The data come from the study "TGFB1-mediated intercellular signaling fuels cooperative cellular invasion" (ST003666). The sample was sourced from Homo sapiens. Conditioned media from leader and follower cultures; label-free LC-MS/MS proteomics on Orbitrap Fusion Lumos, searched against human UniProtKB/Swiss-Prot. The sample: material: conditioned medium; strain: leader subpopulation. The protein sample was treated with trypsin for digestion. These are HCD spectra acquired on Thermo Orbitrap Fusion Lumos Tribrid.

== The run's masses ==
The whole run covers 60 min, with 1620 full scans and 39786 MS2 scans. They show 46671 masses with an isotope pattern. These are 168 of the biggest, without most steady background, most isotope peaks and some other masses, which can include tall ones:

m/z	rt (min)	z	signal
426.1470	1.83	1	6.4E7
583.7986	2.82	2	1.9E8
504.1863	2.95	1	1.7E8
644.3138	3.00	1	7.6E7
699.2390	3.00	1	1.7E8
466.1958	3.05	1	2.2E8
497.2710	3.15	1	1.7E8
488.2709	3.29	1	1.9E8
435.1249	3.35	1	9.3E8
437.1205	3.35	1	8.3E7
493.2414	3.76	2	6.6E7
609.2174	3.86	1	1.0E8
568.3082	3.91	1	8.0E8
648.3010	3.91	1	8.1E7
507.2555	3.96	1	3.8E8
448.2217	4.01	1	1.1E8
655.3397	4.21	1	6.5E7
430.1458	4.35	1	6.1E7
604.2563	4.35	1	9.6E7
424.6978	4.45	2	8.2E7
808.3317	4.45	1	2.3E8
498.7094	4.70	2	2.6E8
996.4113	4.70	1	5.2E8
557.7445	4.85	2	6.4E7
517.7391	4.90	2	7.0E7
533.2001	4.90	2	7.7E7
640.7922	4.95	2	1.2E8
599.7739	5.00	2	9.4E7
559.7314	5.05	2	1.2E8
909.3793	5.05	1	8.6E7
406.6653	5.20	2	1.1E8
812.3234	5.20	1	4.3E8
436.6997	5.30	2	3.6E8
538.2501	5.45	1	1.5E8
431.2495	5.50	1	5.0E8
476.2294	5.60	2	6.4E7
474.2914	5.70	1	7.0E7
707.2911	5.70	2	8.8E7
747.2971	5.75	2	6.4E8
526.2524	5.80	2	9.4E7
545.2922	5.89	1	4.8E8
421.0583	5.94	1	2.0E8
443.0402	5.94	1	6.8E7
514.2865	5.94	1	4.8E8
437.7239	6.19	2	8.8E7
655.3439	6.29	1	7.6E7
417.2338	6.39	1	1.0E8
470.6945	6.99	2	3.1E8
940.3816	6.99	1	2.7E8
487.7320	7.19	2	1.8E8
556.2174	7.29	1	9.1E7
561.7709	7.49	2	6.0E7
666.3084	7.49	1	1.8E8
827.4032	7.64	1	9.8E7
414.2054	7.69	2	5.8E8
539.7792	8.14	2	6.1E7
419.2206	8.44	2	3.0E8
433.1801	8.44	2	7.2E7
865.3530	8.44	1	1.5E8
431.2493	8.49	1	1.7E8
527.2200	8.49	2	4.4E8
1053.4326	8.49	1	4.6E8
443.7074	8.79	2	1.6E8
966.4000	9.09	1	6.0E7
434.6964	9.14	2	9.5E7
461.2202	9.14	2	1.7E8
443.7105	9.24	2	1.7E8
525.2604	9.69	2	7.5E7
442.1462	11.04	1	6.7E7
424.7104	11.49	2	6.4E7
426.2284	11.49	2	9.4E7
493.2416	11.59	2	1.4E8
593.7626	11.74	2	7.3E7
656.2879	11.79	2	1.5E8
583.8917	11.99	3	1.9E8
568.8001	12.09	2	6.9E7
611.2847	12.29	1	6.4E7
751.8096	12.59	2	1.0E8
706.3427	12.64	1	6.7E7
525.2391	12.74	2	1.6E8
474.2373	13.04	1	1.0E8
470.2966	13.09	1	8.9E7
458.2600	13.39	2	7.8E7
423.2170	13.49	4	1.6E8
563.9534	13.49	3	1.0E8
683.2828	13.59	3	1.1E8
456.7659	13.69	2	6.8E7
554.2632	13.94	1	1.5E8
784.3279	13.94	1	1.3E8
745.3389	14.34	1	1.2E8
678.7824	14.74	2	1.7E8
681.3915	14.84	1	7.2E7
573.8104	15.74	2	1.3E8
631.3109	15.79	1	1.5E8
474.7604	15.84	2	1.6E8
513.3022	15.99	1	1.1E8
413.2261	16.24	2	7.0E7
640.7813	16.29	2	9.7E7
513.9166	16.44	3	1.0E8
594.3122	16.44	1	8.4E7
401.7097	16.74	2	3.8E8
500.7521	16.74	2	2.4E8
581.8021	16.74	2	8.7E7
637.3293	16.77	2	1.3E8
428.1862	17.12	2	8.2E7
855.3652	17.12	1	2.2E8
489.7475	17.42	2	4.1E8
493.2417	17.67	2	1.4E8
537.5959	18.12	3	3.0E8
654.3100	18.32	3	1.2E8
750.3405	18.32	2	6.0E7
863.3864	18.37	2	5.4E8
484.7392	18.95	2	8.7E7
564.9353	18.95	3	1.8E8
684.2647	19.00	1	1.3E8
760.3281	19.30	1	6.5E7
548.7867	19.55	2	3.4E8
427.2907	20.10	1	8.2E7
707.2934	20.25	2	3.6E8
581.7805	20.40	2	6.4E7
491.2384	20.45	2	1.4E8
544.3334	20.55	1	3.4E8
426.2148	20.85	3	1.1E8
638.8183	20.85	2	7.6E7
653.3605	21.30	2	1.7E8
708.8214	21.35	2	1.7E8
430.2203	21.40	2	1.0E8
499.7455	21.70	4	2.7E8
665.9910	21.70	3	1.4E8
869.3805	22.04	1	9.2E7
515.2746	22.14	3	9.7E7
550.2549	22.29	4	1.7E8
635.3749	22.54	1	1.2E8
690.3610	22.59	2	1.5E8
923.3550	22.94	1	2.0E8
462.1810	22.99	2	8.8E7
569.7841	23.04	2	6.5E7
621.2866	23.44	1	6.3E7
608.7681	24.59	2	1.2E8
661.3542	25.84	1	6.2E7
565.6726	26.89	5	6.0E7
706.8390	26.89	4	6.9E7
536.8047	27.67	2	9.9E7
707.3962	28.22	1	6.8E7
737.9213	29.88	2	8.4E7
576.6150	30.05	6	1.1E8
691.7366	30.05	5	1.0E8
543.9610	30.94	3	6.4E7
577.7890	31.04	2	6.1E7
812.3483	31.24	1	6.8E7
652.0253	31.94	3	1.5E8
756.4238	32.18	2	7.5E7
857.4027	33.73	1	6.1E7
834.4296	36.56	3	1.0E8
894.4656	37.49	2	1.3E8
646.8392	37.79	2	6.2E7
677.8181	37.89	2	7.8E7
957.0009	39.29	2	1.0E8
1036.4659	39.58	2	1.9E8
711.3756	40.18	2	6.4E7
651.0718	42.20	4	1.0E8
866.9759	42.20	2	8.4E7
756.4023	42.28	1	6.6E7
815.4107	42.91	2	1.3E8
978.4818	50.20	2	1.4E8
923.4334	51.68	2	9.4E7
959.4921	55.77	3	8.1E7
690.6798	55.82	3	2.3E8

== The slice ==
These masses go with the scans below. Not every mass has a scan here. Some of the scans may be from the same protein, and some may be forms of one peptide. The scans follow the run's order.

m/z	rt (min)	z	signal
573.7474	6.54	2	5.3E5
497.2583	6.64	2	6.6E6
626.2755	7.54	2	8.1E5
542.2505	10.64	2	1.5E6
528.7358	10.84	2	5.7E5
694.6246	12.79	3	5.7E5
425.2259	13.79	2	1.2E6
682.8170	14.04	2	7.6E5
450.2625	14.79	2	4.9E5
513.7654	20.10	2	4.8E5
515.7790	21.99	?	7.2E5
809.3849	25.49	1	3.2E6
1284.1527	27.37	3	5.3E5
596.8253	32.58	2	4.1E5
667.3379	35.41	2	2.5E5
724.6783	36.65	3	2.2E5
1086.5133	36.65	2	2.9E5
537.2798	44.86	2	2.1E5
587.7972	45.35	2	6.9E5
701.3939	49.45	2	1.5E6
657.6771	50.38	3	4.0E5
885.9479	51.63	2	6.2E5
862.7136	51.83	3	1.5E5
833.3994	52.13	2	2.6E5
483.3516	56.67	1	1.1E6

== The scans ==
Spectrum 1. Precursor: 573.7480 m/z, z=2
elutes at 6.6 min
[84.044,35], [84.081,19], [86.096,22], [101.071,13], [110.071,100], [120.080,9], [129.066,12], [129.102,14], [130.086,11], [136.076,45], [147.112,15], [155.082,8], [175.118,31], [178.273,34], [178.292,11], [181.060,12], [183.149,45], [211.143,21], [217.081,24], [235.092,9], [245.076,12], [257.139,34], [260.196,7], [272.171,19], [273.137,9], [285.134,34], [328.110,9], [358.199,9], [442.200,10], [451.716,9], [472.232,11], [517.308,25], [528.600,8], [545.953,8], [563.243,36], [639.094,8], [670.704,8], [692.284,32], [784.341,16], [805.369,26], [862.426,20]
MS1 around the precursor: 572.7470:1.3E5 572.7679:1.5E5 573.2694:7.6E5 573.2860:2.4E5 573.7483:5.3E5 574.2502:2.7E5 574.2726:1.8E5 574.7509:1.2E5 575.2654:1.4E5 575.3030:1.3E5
Annotated peaks: 563.243 (y5), 84.044 (imm(E-18)), 692.284 (y6), 175.118 (y1), 805.369 (y7), 217.081 (a2), 86.096 (imm(L/I)), 245.076 (b2), 451.716 (y8^2+)
Leading candidate: DEPLEGSEDR - confident, 99%
Source protein: Heterogeneous nuclear ribonucleoprotein K (HNRNPK, P61978)

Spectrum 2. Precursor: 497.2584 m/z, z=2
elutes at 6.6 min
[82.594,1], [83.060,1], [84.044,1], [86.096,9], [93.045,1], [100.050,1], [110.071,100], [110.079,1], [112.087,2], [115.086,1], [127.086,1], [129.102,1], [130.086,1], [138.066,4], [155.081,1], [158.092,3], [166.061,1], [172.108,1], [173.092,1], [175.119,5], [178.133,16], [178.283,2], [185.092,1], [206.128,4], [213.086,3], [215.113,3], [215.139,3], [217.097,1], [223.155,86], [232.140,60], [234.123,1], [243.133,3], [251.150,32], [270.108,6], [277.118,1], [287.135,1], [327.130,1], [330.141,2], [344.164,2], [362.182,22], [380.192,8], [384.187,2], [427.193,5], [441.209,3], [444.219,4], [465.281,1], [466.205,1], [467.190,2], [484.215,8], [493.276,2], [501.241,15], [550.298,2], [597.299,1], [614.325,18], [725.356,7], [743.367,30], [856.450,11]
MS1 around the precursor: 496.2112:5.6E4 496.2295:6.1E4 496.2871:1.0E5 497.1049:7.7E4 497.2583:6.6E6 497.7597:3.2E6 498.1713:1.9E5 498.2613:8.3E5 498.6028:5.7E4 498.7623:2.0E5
Annotated peaks: 110.071 (imm(H)), 223.155 (a2), 232.140 (y2), 251.150 (b2), 743.367 (y7), 362.182 (b3-18), 614.325 (y6), 501.241 (y5), 856.450 (y8), 86.096 (imm(L/I)), 380.192 (b3), 484.215 (y5-17), 725.356 (y7-18), 270.108 (internal GPD), 175.119 (y1), 427.193 (y4-17), 444.219 (y4), 158.092 (y1-17), 243.133 (internal IE), 215.139 (internal IE-28), 215.113 (y2-17), 213.086 (internal PD), 493.276 (b4), 112.087 (imm(R-17)), 330.141 (y3-17), 550.298 (b5), 327.130 (internal GPDG), 127.086 (internal GP-28), 597.299 (y6-17), 185.092 (internal PD-28), 84.044 (imm(E-18)), 465.281 (a4), 155.081 (internal GP)
Leading candidate: HIEIGPDGR - confident, 99%
Source protein: Heterogeneous nuclear ribonucleoprotein H (HNRNPH1, P31943) (or a close relative)

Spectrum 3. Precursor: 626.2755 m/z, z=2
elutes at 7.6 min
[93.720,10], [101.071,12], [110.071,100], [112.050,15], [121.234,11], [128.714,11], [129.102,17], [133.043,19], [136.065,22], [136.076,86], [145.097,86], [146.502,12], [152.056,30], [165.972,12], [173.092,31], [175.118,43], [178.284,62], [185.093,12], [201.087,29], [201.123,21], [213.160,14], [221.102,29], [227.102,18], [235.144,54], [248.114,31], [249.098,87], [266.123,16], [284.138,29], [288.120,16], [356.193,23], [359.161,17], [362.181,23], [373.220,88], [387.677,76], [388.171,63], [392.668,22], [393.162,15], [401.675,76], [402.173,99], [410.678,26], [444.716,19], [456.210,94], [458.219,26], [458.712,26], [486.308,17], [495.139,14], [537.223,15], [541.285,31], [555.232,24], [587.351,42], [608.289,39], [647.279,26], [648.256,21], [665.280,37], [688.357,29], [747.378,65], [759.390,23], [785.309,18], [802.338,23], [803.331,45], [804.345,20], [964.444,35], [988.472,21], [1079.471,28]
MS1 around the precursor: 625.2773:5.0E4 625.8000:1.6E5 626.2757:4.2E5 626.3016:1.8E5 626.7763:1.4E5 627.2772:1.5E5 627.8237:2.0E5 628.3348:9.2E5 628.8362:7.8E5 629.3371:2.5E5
Annotated peaks: 373.220 (y3), 145.097 (a2), 747.378 (y6), 175.118 (y1), 587.351 (y5), 964.444 (y8), 173.092 (b2), 1079.471 (y9), 356.193 (y3-17), 133.043 (imm(C(cam))), 486.308 (y4), 288.120 (b3)
Leading candidate: TADGC(+57.02)C(+57.02)TLPTR - confident, 99%
Source protein: Cysteine-rich motor neuron 1 protein (CRIM1, Q9NZV1)

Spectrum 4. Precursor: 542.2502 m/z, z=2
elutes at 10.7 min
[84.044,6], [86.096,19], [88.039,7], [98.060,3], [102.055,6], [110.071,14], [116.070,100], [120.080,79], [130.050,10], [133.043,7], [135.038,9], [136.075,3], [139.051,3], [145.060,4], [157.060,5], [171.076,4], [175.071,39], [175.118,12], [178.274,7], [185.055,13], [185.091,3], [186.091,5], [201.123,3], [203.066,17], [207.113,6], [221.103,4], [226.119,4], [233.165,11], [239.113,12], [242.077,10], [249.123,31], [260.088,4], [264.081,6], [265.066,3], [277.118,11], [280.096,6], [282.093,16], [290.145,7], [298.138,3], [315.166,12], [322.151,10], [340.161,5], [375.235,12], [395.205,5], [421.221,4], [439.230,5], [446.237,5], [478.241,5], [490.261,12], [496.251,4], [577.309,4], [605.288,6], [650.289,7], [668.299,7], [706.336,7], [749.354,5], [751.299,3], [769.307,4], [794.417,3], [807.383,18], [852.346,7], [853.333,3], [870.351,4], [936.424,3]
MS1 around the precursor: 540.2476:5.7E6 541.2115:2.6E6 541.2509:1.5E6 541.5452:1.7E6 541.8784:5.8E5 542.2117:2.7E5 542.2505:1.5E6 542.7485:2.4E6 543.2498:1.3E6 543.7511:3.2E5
Annotated peaks: 120.080 (imm(F)), 249.123 (a2), 86.096 (imm(L/I)), 807.383 (y7), 375.235 (y3), 490.261 (y4), 175.118 (y1), 277.118 (b2), 88.039 (imm(D)), 706.336 (y6), 605.288 (y5), 84.044 (imm(E-18)), 102.055 (imm(E)), 936.424 (y8)
Leading candidate: FETTDDSLR - confident, 99%
Source protein: Heterogeneous nuclear ribonucleoprotein A3 (HNRNPA3, P51991)

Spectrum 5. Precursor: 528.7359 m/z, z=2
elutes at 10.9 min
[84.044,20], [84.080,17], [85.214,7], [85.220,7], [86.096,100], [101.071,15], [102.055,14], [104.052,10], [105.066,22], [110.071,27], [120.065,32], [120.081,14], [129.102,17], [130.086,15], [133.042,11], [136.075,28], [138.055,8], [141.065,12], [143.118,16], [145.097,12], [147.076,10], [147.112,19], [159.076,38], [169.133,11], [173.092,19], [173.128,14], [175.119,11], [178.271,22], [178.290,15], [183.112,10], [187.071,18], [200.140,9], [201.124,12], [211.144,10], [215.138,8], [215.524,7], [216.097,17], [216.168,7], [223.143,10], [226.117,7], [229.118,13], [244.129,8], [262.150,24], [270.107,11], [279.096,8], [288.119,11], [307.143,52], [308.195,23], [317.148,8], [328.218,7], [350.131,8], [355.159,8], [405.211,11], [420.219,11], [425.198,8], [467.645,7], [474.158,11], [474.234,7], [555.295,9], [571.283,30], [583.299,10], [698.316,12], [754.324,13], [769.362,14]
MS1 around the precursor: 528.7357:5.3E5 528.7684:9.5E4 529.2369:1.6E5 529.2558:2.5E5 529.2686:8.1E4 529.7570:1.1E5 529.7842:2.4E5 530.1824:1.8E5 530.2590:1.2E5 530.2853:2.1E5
Annotated peaks: 86.096 (imm(L/I)), 307.143 (y2), 159.076 (a2), 136.075 (imm(Y)), 147.112 (y1), 187.071 (b2), 84.080 (imm(K-17)), 129.102 (y1-18), 130.086 (y1-17), 769.362 (y6), 698.316 (y5), 288.119 (b3), 270.107 (b3-18), 133.042 (imm(C(cam))), 350.131 (internal ADY), 244.129 (internal ATA), 226.117 (internal ATA-18)
Leading candidate: DATADYIC(+57.02)K - confident, 99%
Source protein: ATP-citrate synthase (ACLY, P53396)

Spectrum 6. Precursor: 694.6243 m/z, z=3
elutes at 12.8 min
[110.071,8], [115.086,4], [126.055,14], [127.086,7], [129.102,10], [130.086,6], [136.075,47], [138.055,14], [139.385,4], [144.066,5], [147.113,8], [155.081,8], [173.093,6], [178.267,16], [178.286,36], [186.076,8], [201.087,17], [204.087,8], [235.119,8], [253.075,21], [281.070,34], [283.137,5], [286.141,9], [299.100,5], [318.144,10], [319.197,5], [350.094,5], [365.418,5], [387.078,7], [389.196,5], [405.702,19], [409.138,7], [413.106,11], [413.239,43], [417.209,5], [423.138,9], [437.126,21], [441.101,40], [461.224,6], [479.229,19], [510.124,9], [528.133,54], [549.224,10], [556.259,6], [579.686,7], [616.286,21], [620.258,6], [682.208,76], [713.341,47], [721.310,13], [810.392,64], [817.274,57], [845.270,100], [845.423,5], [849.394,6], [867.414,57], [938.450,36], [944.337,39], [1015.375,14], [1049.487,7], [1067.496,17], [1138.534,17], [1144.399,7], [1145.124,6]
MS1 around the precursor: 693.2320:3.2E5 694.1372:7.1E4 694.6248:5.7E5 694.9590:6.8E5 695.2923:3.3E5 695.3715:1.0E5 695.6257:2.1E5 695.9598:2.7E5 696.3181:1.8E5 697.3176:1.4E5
Annotated peaks: 845.270 (b7), 682.208 (b6), 810.392 (y7), 817.274 (a7), 867.414 (y8), 528.133 (b4), 713.341 (y6), 136.075 (imm(Y)), 441.101 (b3), 944.337 (b8), 938.450 (y9), 281.070 (b2), 616.286 (y5), 253.075 (a2), 405.702 (y7^2+), 479.229 (y4), 1067.496 (y10), 201.087 (internal AE), 1138.534 (y11), 1015.375 (b9), 413.106 (a3), 318.144 (internal PGY), 129.102 (y1-18), 423.138 (b7^2+), 510.124 (b4-18), 110.071 (imm(H)), 155.081 (internal PG), 235.119 (internal PH), 147.113 (y1), 127.086 (internal PG-28), 1049.487 (y10-18), 130.086 (y1-17), 173.093 (internal TA), 319.197 (y3), 389.196 (internal GPPH)
Leading candidate: C(+39.99)HC(+57.02)SPGYVAEAGPPHC(+57.02)TAK - likely, 75% or something else - unlikely, 25%
Source protein: Latent-transforming growth factor beta-binding protein 2 (LTBP2, Q14767), if the peptide is right

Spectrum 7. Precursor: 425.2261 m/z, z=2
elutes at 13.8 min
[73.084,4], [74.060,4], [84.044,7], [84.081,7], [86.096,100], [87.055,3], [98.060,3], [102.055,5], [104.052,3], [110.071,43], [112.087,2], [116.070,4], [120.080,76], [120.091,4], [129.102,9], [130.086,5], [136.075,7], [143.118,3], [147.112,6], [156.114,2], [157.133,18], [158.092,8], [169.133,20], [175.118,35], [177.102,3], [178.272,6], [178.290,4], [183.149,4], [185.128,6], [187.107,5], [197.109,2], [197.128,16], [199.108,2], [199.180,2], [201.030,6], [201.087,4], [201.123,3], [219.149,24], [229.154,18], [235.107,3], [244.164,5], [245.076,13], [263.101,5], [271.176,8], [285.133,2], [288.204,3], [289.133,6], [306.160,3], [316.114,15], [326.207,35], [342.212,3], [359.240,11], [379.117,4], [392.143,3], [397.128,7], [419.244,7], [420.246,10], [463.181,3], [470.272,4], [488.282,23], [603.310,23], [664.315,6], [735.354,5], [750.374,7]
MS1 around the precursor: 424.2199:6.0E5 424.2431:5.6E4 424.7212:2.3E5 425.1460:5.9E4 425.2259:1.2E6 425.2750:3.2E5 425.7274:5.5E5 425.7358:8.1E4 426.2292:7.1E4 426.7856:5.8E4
Annotated peaks: 86.096 (imm(L/I)), 120.080 (imm(F)), 175.118 (y1), 219.149 (a2), 488.282 (y4), 603.310 (y5), 157.133 (internal AI-28), 316.114 (internal DEA), 245.076 (internal DE), 359.240 (y3), 158.092 (y1-17), 271.176 (y2-17), 84.044 (imm(E-18)), 750.374 (y6), 185.128 (internal AI), 102.055 (imm(E)), 263.101 (internal FD), 201.087 (internal EA), 470.272 (y4-18), 342.212 (y3-17), 288.204 (y2), 392.143 (internal FDE), 235.107 (internal FD-28), 463.181 (internal FDEA), 112.087 (imm(R-17))
Leading candidate: VFDEAIR - confident, 99%
Source protein: Ras-related C3 botulinum toxin substrate 1 (RAC1, P63000) (or a close relative)

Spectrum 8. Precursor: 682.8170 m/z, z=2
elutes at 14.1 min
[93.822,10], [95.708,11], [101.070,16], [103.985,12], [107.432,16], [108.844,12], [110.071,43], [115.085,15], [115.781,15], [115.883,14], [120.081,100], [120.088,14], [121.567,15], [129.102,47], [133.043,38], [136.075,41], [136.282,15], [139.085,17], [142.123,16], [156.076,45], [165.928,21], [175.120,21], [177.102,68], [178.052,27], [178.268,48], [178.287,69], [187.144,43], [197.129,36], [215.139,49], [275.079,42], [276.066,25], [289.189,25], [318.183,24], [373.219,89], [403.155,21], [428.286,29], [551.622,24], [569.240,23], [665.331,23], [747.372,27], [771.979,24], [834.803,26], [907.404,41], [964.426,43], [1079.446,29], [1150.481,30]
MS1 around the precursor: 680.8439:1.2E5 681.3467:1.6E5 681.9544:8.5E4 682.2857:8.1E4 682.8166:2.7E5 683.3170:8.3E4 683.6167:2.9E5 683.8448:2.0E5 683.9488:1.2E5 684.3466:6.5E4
Against scan 3, this peptide measures about 113.08 Da heavier. The peaks in common include that scan's y1, y3, y6 and y8.
Annotated peaks: 373.219 (y3), 215.139 (b2), 187.144 (a2), 964.426 (y8), 907.404 (y7), 133.043 (imm(C(cam))), 197.129 (b2-18), 1150.481 (y10), 1079.446 (y9), 747.372 (y6), 175.120 (y1)
Leading candidate: LTADGC(+57.02)C(+57.02)TLPTR - confident, 99%
Source protein: Cysteine-rich motor neuron 1 protein (CRIM1, Q9NZV1)

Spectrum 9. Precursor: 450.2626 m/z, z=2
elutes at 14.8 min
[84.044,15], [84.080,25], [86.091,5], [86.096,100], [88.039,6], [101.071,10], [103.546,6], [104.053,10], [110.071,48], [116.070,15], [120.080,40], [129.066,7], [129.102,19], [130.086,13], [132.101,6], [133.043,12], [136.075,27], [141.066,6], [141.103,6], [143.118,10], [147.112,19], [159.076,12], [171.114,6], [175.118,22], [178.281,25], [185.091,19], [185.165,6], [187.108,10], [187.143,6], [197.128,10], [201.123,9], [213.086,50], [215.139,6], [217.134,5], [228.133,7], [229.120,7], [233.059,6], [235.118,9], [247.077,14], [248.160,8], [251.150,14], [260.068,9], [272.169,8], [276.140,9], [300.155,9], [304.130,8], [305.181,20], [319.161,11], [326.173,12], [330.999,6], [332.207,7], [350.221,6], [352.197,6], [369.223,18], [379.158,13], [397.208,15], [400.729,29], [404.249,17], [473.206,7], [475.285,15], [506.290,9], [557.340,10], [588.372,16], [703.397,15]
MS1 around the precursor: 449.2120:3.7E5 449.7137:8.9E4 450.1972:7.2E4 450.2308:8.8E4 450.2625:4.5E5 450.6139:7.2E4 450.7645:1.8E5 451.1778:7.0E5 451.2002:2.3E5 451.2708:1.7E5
Annotated peaks: 86.096 (imm(L/I)), 400.729 (y8^2+), 84.080 (imm(K-17)), 305.181 (y3), 147.112 (y1), 129.102 (y1-18), 404.249 (y4), 588.372 (y6), 703.397 (y7), 475.285 (y5), 397.208 (internal PDIA), 130.086 (y1-17), 326.173 (internal PDI), 197.128 (b2), 300.155 (internal DIA), 248.160 (y2), 228.133 (internal AVG), 88.039 (imm(D))
Leading candidate: VPDIAVGTK - confident, 99%
Source protein: Polypyrimidine tract-binding protein 1 (PTBP1, P26599)

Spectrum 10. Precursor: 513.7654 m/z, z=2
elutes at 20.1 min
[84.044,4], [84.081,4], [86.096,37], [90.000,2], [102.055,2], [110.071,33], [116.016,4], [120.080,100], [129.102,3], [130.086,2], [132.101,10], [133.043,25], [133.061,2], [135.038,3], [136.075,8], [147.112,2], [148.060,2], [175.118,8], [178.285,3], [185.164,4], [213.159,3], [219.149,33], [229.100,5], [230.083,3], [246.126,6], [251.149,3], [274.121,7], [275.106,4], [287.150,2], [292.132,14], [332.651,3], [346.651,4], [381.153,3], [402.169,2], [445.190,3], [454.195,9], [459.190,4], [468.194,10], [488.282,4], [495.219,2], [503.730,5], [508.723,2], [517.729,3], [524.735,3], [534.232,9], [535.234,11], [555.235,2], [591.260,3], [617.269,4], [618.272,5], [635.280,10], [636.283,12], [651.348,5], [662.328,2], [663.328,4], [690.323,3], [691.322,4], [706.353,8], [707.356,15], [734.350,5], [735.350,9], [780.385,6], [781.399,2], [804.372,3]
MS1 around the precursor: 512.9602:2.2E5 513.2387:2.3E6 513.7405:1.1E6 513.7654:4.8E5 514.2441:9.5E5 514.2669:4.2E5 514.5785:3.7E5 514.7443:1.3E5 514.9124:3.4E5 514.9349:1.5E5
Annotated peaks: 120.080 (imm(F)), 219.149 (a2), 175.118 (y1), 136.075 (imm(Y)), 780.385 (y6), 651.348 (y5), 488.282 (y4), 84.044 (imm(E-18)), 102.055 (imm(E))
Leading candidate: FVEYVVDR - possible, 60% or something else - possible, 40%
Source protein: 26S proteasome non-ATPase regulatory subunit 5 (PSMD5, Q16401), if the peptide is right

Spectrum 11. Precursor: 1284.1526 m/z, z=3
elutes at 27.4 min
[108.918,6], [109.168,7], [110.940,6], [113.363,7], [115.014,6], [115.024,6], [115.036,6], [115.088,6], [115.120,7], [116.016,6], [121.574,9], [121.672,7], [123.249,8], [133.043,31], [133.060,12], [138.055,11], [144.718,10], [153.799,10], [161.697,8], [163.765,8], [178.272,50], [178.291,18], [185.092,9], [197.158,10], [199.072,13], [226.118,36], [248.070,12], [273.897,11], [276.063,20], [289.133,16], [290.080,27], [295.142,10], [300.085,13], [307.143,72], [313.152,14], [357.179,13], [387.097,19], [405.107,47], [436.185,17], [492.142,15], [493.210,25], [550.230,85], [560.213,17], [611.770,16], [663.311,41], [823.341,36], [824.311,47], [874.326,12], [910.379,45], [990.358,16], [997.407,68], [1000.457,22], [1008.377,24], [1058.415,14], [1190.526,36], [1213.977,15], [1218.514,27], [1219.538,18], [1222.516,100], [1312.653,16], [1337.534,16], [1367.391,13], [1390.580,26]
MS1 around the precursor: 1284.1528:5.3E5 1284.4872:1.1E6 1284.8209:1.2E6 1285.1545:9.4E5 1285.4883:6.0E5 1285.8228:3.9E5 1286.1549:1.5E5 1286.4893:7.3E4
Annotated peaks: 1222.516 (y11), 550.230 (y5), 307.143 (y2), 997.407 (y9), 405.107 (internal C(+57.02)ED), 824.311 (b7), 910.379 (y8), 663.311 (y6), 226.118 (internal PQ), 1190.526 (a11), 823.341 (y7), 133.043 (imm(C(cam))), 290.080 (internal C(+57.02)E), 1218.514 (b11), 1390.580 (b13), 493.210 (y4), 1008.377 (b9), 276.063 (b2), 387.097 (internal C(+57.02)ED-18), 560.213 (internal PQSSC(+57.02)), 436.185 (y3), 289.133 (y2-18), 1337.534 (y12), 990.358 (b9-18), 611.770 (y11^2+), 313.152 (internal PQS), 357.179 (internal LGGE), 248.070 (a2), 295.142 (internal PQS-18), 185.092 (internal PS)
Leading candidate: DC(+57.02)DGGYRPSPLGDSC(+57.02)EDVDEC(+57.02)EDPQSSC(+57.02)LGGEC(+57.02)K - probable, 90%
Source protein: Latent-transforming growth factor beta-binding protein 2 (LTBP2, Q14767)

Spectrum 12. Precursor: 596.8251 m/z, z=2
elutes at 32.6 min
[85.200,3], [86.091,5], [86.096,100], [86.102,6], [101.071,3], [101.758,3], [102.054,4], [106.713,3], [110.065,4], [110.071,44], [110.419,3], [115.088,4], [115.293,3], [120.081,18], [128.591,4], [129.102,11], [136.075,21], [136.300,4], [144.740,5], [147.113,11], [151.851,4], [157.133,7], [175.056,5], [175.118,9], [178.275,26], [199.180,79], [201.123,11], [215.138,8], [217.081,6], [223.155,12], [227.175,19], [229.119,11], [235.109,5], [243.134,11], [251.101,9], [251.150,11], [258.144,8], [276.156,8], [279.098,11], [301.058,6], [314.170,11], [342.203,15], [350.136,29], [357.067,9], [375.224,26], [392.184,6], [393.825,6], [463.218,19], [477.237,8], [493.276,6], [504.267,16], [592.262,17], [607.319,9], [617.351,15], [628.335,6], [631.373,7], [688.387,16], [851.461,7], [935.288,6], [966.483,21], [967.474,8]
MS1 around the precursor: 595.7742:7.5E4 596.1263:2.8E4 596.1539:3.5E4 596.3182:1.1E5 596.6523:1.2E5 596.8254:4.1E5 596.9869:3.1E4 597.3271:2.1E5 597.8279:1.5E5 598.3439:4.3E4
Annotated peaks: 86.096 (imm(L/I)), 199.180 (a2), 350.136 (internal DYA), 375.224 (y3), 966.483 (y8), 136.075 (imm(Y)), 227.175 (b2), 463.218 (internal LDYA), 504.267 (y4), 688.387 (y6), 342.203 (b3), 617.351 (y5), 279.098 (internal DY), 229.119 (internal LD), 314.170 (internal ALE), 147.113 (y1), 129.102 (y1-18), 201.123 (internal LD-28), 243.134 (internal LE), 251.101 (internal DY-28), 477.237 (internal YALE), 258.144 (y2-18), 215.138 (internal LE-28), 276.156 (y2), 392.184 (internal LDY), 235.109 (internal YA), 102.054 (imm(E))
Leading candidate: LLDYALEVEK - confident, 99%
Source protein: ATP-citrate synthase (ACLY, P53396)

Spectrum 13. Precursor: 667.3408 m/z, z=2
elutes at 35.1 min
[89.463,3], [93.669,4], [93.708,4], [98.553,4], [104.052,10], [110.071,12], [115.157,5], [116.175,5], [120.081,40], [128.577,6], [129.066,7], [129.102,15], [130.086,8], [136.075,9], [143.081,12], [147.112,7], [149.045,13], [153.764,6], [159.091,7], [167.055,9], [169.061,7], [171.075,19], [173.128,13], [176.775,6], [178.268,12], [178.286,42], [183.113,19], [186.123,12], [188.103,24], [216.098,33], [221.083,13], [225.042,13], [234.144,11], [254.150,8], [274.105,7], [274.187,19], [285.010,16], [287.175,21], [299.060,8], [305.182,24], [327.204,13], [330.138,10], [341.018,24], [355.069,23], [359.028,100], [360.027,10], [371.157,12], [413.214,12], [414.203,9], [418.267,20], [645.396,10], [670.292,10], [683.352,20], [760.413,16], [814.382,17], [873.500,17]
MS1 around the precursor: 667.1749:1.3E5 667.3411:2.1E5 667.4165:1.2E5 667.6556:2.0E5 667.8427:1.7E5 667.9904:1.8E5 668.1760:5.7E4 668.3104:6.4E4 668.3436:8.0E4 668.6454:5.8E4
Annotated peaks: 216.098 (b2), 188.103 (a2), 305.182 (y3), 287.175 (y3-18), 418.267 (y4), 873.500 (y8), 760.413 (y7), 129.102 (y1-18), 234.144 (y2), 645.396 (y6), 104.052 (imm(M)), 330.138 (b4), 130.086 (y1-17), 147.112 (y1)
Leading candidate: NTGGMLDNILASK - confident, 99%
Source protein: ATP-citrate synthase (ACLY, P53396)

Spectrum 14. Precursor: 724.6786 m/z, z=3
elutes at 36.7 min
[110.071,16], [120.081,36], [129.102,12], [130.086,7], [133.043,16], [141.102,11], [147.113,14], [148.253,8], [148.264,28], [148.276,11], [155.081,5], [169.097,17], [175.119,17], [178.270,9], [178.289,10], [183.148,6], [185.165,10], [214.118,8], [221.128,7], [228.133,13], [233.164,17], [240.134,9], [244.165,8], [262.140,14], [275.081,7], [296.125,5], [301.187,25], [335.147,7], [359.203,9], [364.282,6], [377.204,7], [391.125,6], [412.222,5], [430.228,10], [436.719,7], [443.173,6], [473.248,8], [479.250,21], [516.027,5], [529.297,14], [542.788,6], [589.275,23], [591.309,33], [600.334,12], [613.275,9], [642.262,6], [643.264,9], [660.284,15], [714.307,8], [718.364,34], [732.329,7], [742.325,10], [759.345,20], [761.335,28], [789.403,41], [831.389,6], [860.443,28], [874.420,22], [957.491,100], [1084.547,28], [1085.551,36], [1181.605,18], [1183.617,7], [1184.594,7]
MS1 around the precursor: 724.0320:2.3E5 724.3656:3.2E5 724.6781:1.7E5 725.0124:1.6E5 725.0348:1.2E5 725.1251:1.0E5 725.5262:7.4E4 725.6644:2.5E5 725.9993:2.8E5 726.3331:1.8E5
Annotated peaks: 1085.551 (y9 13C), 591.309 (y10^2+), 761.335 (y6), 1084.547 (y9), 874.420 (y7), 1181.605 (y10), 175.119 (y1), 133.043 (imm(C(cam))), 185.165 (a2), 359.203 (y3), 473.248 (y4), 714.307 (b6-18), 732.329 (b6), 831.389 (b7), 391.125 (internal C(+57.02)ET), 542.788 (y9^2+)
Leading candidate: VLC(+57.02)ETEVC(+57.02)PPLLC(+57.02)QNPSR - confident, 99%
Source protein: Cysteine-rich motor neuron 1 protein (CRIM1, Q9NZV1)

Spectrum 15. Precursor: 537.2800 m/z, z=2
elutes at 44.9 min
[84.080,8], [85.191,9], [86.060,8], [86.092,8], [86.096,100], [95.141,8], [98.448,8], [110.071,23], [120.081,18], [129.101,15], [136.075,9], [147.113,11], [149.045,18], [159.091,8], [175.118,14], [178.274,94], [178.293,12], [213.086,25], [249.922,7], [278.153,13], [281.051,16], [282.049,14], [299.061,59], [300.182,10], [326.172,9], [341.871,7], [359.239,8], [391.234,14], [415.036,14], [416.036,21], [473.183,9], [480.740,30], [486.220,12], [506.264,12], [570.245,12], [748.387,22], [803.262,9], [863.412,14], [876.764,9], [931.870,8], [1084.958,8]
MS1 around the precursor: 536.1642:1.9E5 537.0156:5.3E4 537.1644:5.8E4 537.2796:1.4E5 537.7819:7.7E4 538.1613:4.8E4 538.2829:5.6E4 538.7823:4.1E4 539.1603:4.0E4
Annotated peaks: 86.096 (imm(L/I)), 480.740 (y8^2+), 748.387 (y6), 129.101 (y1-18), 863.412 (y7), 391.234 (y3), 278.153 (y2), 506.264 (y4), 147.113 (y1), 326.172 (b3), 84.080 (imm(K-17))
Leading candidate: LPDLEDLMK - confident, 99%
Source protein: Glyoxalase domain-containing protein 4 (GLOD4, Q9HC38)

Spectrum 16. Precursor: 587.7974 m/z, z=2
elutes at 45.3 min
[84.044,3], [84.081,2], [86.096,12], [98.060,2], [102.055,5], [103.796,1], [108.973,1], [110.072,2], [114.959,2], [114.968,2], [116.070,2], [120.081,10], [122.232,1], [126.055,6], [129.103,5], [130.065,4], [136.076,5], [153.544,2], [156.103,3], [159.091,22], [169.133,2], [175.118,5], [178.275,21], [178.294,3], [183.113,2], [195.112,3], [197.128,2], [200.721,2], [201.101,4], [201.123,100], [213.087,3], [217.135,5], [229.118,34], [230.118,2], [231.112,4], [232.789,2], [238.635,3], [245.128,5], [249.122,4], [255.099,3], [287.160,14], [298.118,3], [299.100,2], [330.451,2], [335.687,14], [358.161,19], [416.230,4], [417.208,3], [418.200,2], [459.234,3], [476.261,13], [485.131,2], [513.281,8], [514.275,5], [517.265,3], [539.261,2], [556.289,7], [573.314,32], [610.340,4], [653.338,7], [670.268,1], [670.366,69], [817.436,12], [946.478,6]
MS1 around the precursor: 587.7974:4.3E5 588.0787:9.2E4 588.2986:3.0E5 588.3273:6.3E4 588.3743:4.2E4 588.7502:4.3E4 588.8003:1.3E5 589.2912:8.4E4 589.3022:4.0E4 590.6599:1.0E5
Annotated peaks: 201.123 (a2), 670.366 (y6), 229.118 (b2), 573.314 (y5), 358.161 (b3), 335.687 (y6^2+), 287.160 (y5^2+), 476.261 (y4), 817.436 (y7), 86.096 (imm(L/I)), 120.081 (imm(F)), 556.289 (y5-17), 653.338 (y6-17), 946.478 (y8), 102.055 (imm(E)), 217.135 (internal FP-28), 175.118 (y1), 245.128 (internal FP), 84.044 (imm(E-18)), 459.234 (y4-17), 195.112 (internal PP)
Leading candidate: DIEFPPPFGR - confident, 99%
Source protein: ATP-citrate synthase (ACLY, P53396)

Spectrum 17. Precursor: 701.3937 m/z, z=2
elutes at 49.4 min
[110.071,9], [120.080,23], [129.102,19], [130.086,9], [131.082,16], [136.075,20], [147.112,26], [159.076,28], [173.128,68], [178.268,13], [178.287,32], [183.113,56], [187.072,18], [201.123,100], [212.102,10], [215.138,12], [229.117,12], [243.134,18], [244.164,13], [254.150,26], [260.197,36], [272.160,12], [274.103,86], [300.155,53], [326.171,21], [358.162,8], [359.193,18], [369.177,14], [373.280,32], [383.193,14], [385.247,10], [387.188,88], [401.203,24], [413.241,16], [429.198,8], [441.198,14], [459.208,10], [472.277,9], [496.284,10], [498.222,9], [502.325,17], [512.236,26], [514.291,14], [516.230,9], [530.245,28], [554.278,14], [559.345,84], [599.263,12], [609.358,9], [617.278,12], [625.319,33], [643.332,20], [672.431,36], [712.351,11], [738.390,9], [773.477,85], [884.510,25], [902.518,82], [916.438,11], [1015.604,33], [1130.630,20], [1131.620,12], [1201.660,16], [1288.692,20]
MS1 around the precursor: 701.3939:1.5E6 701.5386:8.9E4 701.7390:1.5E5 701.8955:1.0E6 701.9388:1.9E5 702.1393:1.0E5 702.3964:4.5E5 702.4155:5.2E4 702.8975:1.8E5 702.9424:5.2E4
Annotated peaks: 201.123 (b2), 387.188 (b4), 274.103 (internal SAD), 773.477 (y7), 559.345 (y5), 902.518 (y8), 173.128 (a2), 183.113 (b2-18), 300.155 (internal ADI), 260.197 (y2), 672.431 (y6), 1015.604 (y9), 373.280 (y3), 159.076 (internal SA), 147.112 (y1), 254.150 (b3-18), 884.510 (y8-18), 401.203 (internal ETIG), 1288.692 (y12), 1130.630 (y10), 129.102 (y1-18), 243.134 (internal IE), 187.072 (internal AD), 359.193 (a4), 502.325 (y4), 1201.660 (y11), 413.241 (internal IGEI), 131.082 (internal SA-28), 369.177 (b4-18), 244.164 (a3), 215.138 (internal TI), 229.117 (internal DI), 272.160 (b3), 712.351 (b7-18), 459.208 (internal DIET), 130.086 (y1-17), 358.162 (internal DIE), 429.198 (internal ADIE)
Leading candidate: ISADIETIGEILK - confident, 99%
Source protein: Heterogeneous nuclear ribonucleoprotein K (HNRNPK, P61978)

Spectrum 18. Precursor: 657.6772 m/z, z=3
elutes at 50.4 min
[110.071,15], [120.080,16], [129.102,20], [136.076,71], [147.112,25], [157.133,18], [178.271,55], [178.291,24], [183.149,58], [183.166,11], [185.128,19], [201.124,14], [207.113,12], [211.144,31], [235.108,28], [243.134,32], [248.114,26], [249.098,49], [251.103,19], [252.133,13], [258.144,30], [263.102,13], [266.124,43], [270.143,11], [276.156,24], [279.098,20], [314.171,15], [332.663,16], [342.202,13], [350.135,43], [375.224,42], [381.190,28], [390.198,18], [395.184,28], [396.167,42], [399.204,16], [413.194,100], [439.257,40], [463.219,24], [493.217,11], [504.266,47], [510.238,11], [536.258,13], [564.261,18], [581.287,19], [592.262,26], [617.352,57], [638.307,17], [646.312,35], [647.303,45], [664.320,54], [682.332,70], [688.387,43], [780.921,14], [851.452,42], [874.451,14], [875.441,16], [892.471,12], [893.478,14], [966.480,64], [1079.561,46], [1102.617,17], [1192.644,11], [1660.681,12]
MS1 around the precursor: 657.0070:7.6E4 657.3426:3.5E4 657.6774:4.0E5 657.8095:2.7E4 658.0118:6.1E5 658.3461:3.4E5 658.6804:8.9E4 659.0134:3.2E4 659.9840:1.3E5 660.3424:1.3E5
Compared with scan 12, this peptide measures about 778.37 Da heavier. Shared peaks include that scan's y1, y2, y3, y4, y5, y6 and y8.
Annotated peaks: 413.194 (b3), 136.076 (imm(Y)), 682.332 (b6), 966.480 (y8), 183.149 (internal PL-28), 617.352 (y5), 664.320 (b6-18), 249.098 (b2-17), 504.266 (y4), 1079.561 (y9), 688.387 (y6), 350.135 (internal DYA), 266.124 (b2), 375.224 (y3), 851.452 (y7), 396.167 (b3-17), 439.257 (internal PLLD), 243.134 (internal LE), 211.144 (internal PL), 258.144 (y2-18), 381.190 (b7-18^2+), 395.184 (b3-18), 235.108 (internal YA), 248.114 (b2-18), 147.112 (y1), 276.156 (y2), 463.219 (internal LDYA), 279.098 (internal DY), 129.102 (y1-18), 251.103 (internal DY-28), 185.128 (internal AL), 581.287 (b5), 157.133 (internal AL-28), 390.198 (b7^2+), 564.261 (b5-17), 332.663 (b6-18^2+), 875.441 (b8-17), 120.080 (imm(F)), 314.171 (internal ALE), 110.071 (imm(H)), 874.451 (b8-18), 342.202 (internal LLD), 252.133 (internal PAT-18), 892.471 (b8), 207.113 (internal YA-28), 493.217 (b4-17), 270.143 (internal PAT), 1192.644 (y10)
Leading candidate: QHFPATPLLDYALEVEK - confident, 99%
Source protein: ATP-citrate synthase (ACLY, P53396)

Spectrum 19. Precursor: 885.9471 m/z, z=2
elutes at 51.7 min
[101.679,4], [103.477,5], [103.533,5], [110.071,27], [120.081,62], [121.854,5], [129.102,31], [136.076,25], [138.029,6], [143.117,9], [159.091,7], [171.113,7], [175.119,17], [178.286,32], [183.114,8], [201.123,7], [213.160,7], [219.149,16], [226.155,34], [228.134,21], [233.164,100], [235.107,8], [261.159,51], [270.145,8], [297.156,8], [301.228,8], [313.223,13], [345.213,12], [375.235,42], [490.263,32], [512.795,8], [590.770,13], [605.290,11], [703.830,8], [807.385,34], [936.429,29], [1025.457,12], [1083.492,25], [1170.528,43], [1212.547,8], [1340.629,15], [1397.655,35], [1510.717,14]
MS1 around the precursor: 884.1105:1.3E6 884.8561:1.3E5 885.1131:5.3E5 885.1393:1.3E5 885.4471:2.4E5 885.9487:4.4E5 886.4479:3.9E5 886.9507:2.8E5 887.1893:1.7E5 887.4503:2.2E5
Against scan 4, the neutral mass is about 687.39 Da heavier. Shared peaks include that scan's y1, y3, y4, y5, y7 and y8.
Annotated peaks: 233.164 (a2), 120.081 (imm(F)), 261.159 (b2), 1170.528 (y10), 375.235 (y3), 1397.655 (y13), 807.385 (y7), 490.263 (y4), 936.429 (y8), 1083.492 (y9), 228.134 (internal IGG), 175.119 (y1), 1340.629 (y12), 605.290 (y5), 143.117 (internal IG-28), 183.114 (internal LS-18), 235.107 (internal SF), 201.123 (internal LS), 171.113 (internal IG)
Leading candidate: LFIGGLSFETTDDSLR - confident, 99%
Source protein: Heterogeneous nuclear ribonucleoprotein A3 (HNRNPA3, P51991)

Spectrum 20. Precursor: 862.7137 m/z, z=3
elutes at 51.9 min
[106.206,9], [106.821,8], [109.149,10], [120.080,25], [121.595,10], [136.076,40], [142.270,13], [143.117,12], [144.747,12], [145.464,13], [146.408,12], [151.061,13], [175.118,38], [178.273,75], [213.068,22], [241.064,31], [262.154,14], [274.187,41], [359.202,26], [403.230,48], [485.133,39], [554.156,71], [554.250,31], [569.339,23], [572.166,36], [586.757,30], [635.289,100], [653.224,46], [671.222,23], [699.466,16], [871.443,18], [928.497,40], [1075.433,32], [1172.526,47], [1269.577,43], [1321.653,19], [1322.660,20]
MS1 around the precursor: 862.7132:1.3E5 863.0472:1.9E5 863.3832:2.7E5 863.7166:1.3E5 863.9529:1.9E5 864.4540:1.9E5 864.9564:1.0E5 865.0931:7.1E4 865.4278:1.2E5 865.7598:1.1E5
Annotated peaks: 635.289 (y11^2+), 554.156 (b5-18), 1172.526 (y10), 653.224 (b6-18), 1269.577 (y11), 136.076 (imm(Y)), 485.133 (b4), 175.118 (y1), 572.166 (b5), 241.064 (b2), 586.757 (y10^2+), 359.202 (y3), 671.222 (b6), 569.339 (y5), 213.068 (a2), 262.154 (y2)
Leading candidate: C(+39.99)PEDSVLIEGYAPPGEC(+57.02)C(+57.02)PLPSR - possible, 40% or something else - possible, 60%
Source protein: Cysteine-rich motor neuron 1 protein (CRIM1, Q9NZV1), if the peptide is right

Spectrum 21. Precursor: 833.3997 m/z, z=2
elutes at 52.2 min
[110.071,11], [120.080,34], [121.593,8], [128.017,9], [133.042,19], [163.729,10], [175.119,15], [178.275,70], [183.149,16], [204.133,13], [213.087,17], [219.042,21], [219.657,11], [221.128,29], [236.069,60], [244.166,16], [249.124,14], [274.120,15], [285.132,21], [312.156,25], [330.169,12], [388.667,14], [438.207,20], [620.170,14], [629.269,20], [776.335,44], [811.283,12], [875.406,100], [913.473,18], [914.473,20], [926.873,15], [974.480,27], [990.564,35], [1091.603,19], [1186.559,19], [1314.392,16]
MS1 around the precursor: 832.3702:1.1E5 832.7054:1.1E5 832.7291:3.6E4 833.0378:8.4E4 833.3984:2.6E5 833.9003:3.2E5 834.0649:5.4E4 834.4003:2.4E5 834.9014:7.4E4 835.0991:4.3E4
Annotated peaks: 875.406 (b7), 236.069 (y2), 776.335 (b6), 120.080 (imm(F)), 221.128 (internal TF-28), 974.480 (b8), 312.156 (internal VET-18), 285.132 (b2), 438.207 (b7^2+), 629.269 (b5), 133.042 (imm(C(cam))), 1186.559 (b10-18), 274.120 (internal IC(+57.02)), 249.124 (internal TF), 330.169 (internal VET), 110.071 (imm(H))
Leading candidate: HFENTFVVETLIC(+57.02)G - probable, 90%
Source protein: Integral membrane protein 2C (ITM2C, Q9NQX7)

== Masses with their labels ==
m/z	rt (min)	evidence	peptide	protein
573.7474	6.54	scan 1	DEPLEGSEDR	HNRNPK
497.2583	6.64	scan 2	HIEIGPDGR	HNRNPH1 (or a close relative)
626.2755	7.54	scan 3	TADGC(+57.02)C(+57.02)TLPTR	CRIM1
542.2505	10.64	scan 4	FETTDDSLR	HNRNPA3
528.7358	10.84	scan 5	DATADYIC(+57.02)K	ACLY
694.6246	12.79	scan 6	C(+39.99)HC(+57.02)SPGYVAEAGPPHC(+57.02)TAK (uncertain)	LTBP2, if the peptide is right
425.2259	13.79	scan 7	VFDEAIR	RAC1 (or a close relative)
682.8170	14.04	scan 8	LTADGC(+57.02)C(+57.02)TLPTR	CRIM1
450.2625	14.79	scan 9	VPDIAVGTK	PTBP1
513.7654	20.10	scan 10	FVEYVVDR (uncertain)	PSMD5, if the peptide is right
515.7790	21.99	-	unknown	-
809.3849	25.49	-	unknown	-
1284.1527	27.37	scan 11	DC(+57.02)DGGYRPSPLGDSC(+57.02)EDVDEC(+57.02)EDPQSSC(+57.02)LGGEC(+57.02)K	LTBP2
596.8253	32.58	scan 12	LLDYALEVEK	ACLY
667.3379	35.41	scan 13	NTGGMLDNILASK	ACLY
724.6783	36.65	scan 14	VLC(+57.02)ETEVC(+57.02)PPLLC(+57.02)QNPSR	CRIM1
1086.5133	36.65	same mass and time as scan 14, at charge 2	VLC(+57.02)ETEVC(+57.02)PPLLC(+57.02)QNPSR	CRIM1
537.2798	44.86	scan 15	LPDLEDLMK	GLOD4
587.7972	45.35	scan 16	DIEFPPPFGR	ACLY
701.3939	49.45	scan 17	ISADIETIGEILK	HNRNPK
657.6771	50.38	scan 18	QHFPATPLLDYALEVEK	ACLY
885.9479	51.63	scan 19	LFIGGLSFETTDDSLR	HNRNPA3
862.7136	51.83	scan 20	C(+39.99)PEDSVLIEGYAPPGEC(+57.02)C(+57.02)PLPSR (only a guess)	CRIM1, if the peptide is right
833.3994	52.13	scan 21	HFENTFVVETLIC(+57.02)G	ITM2C
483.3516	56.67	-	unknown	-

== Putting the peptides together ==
- Scans 1 and 17: 2 peptides of Heterogeneous nuclear ribonucleoprotein K (HNRNPK, P61978). These scans cover residues 90-102 and 424-433 of its 463 residues.
- Scans 3, 8 and 14: 3 peptides of Cysteine-rich motor neuron 1 protein (CRIM1, Q9NZV1). These scans cover residues 279-290 and 708-725 of its 1036 residues. Scan 20 may belong here too.
- Scans 4 and 19: 2 peptides of Heterogeneous nuclear ribonucleoprotein A3 (HNRNPA3, P51991). These scans cover residues 37-52 of its 378 residues.
- Scans 5, 12, 13, 16 and 18: 5 peptides of ATP-citrate synthase (ACLY, P53396). These scans cover residues 222-230, 235-244, 638-650 and 996-1012 of its 1101 residues.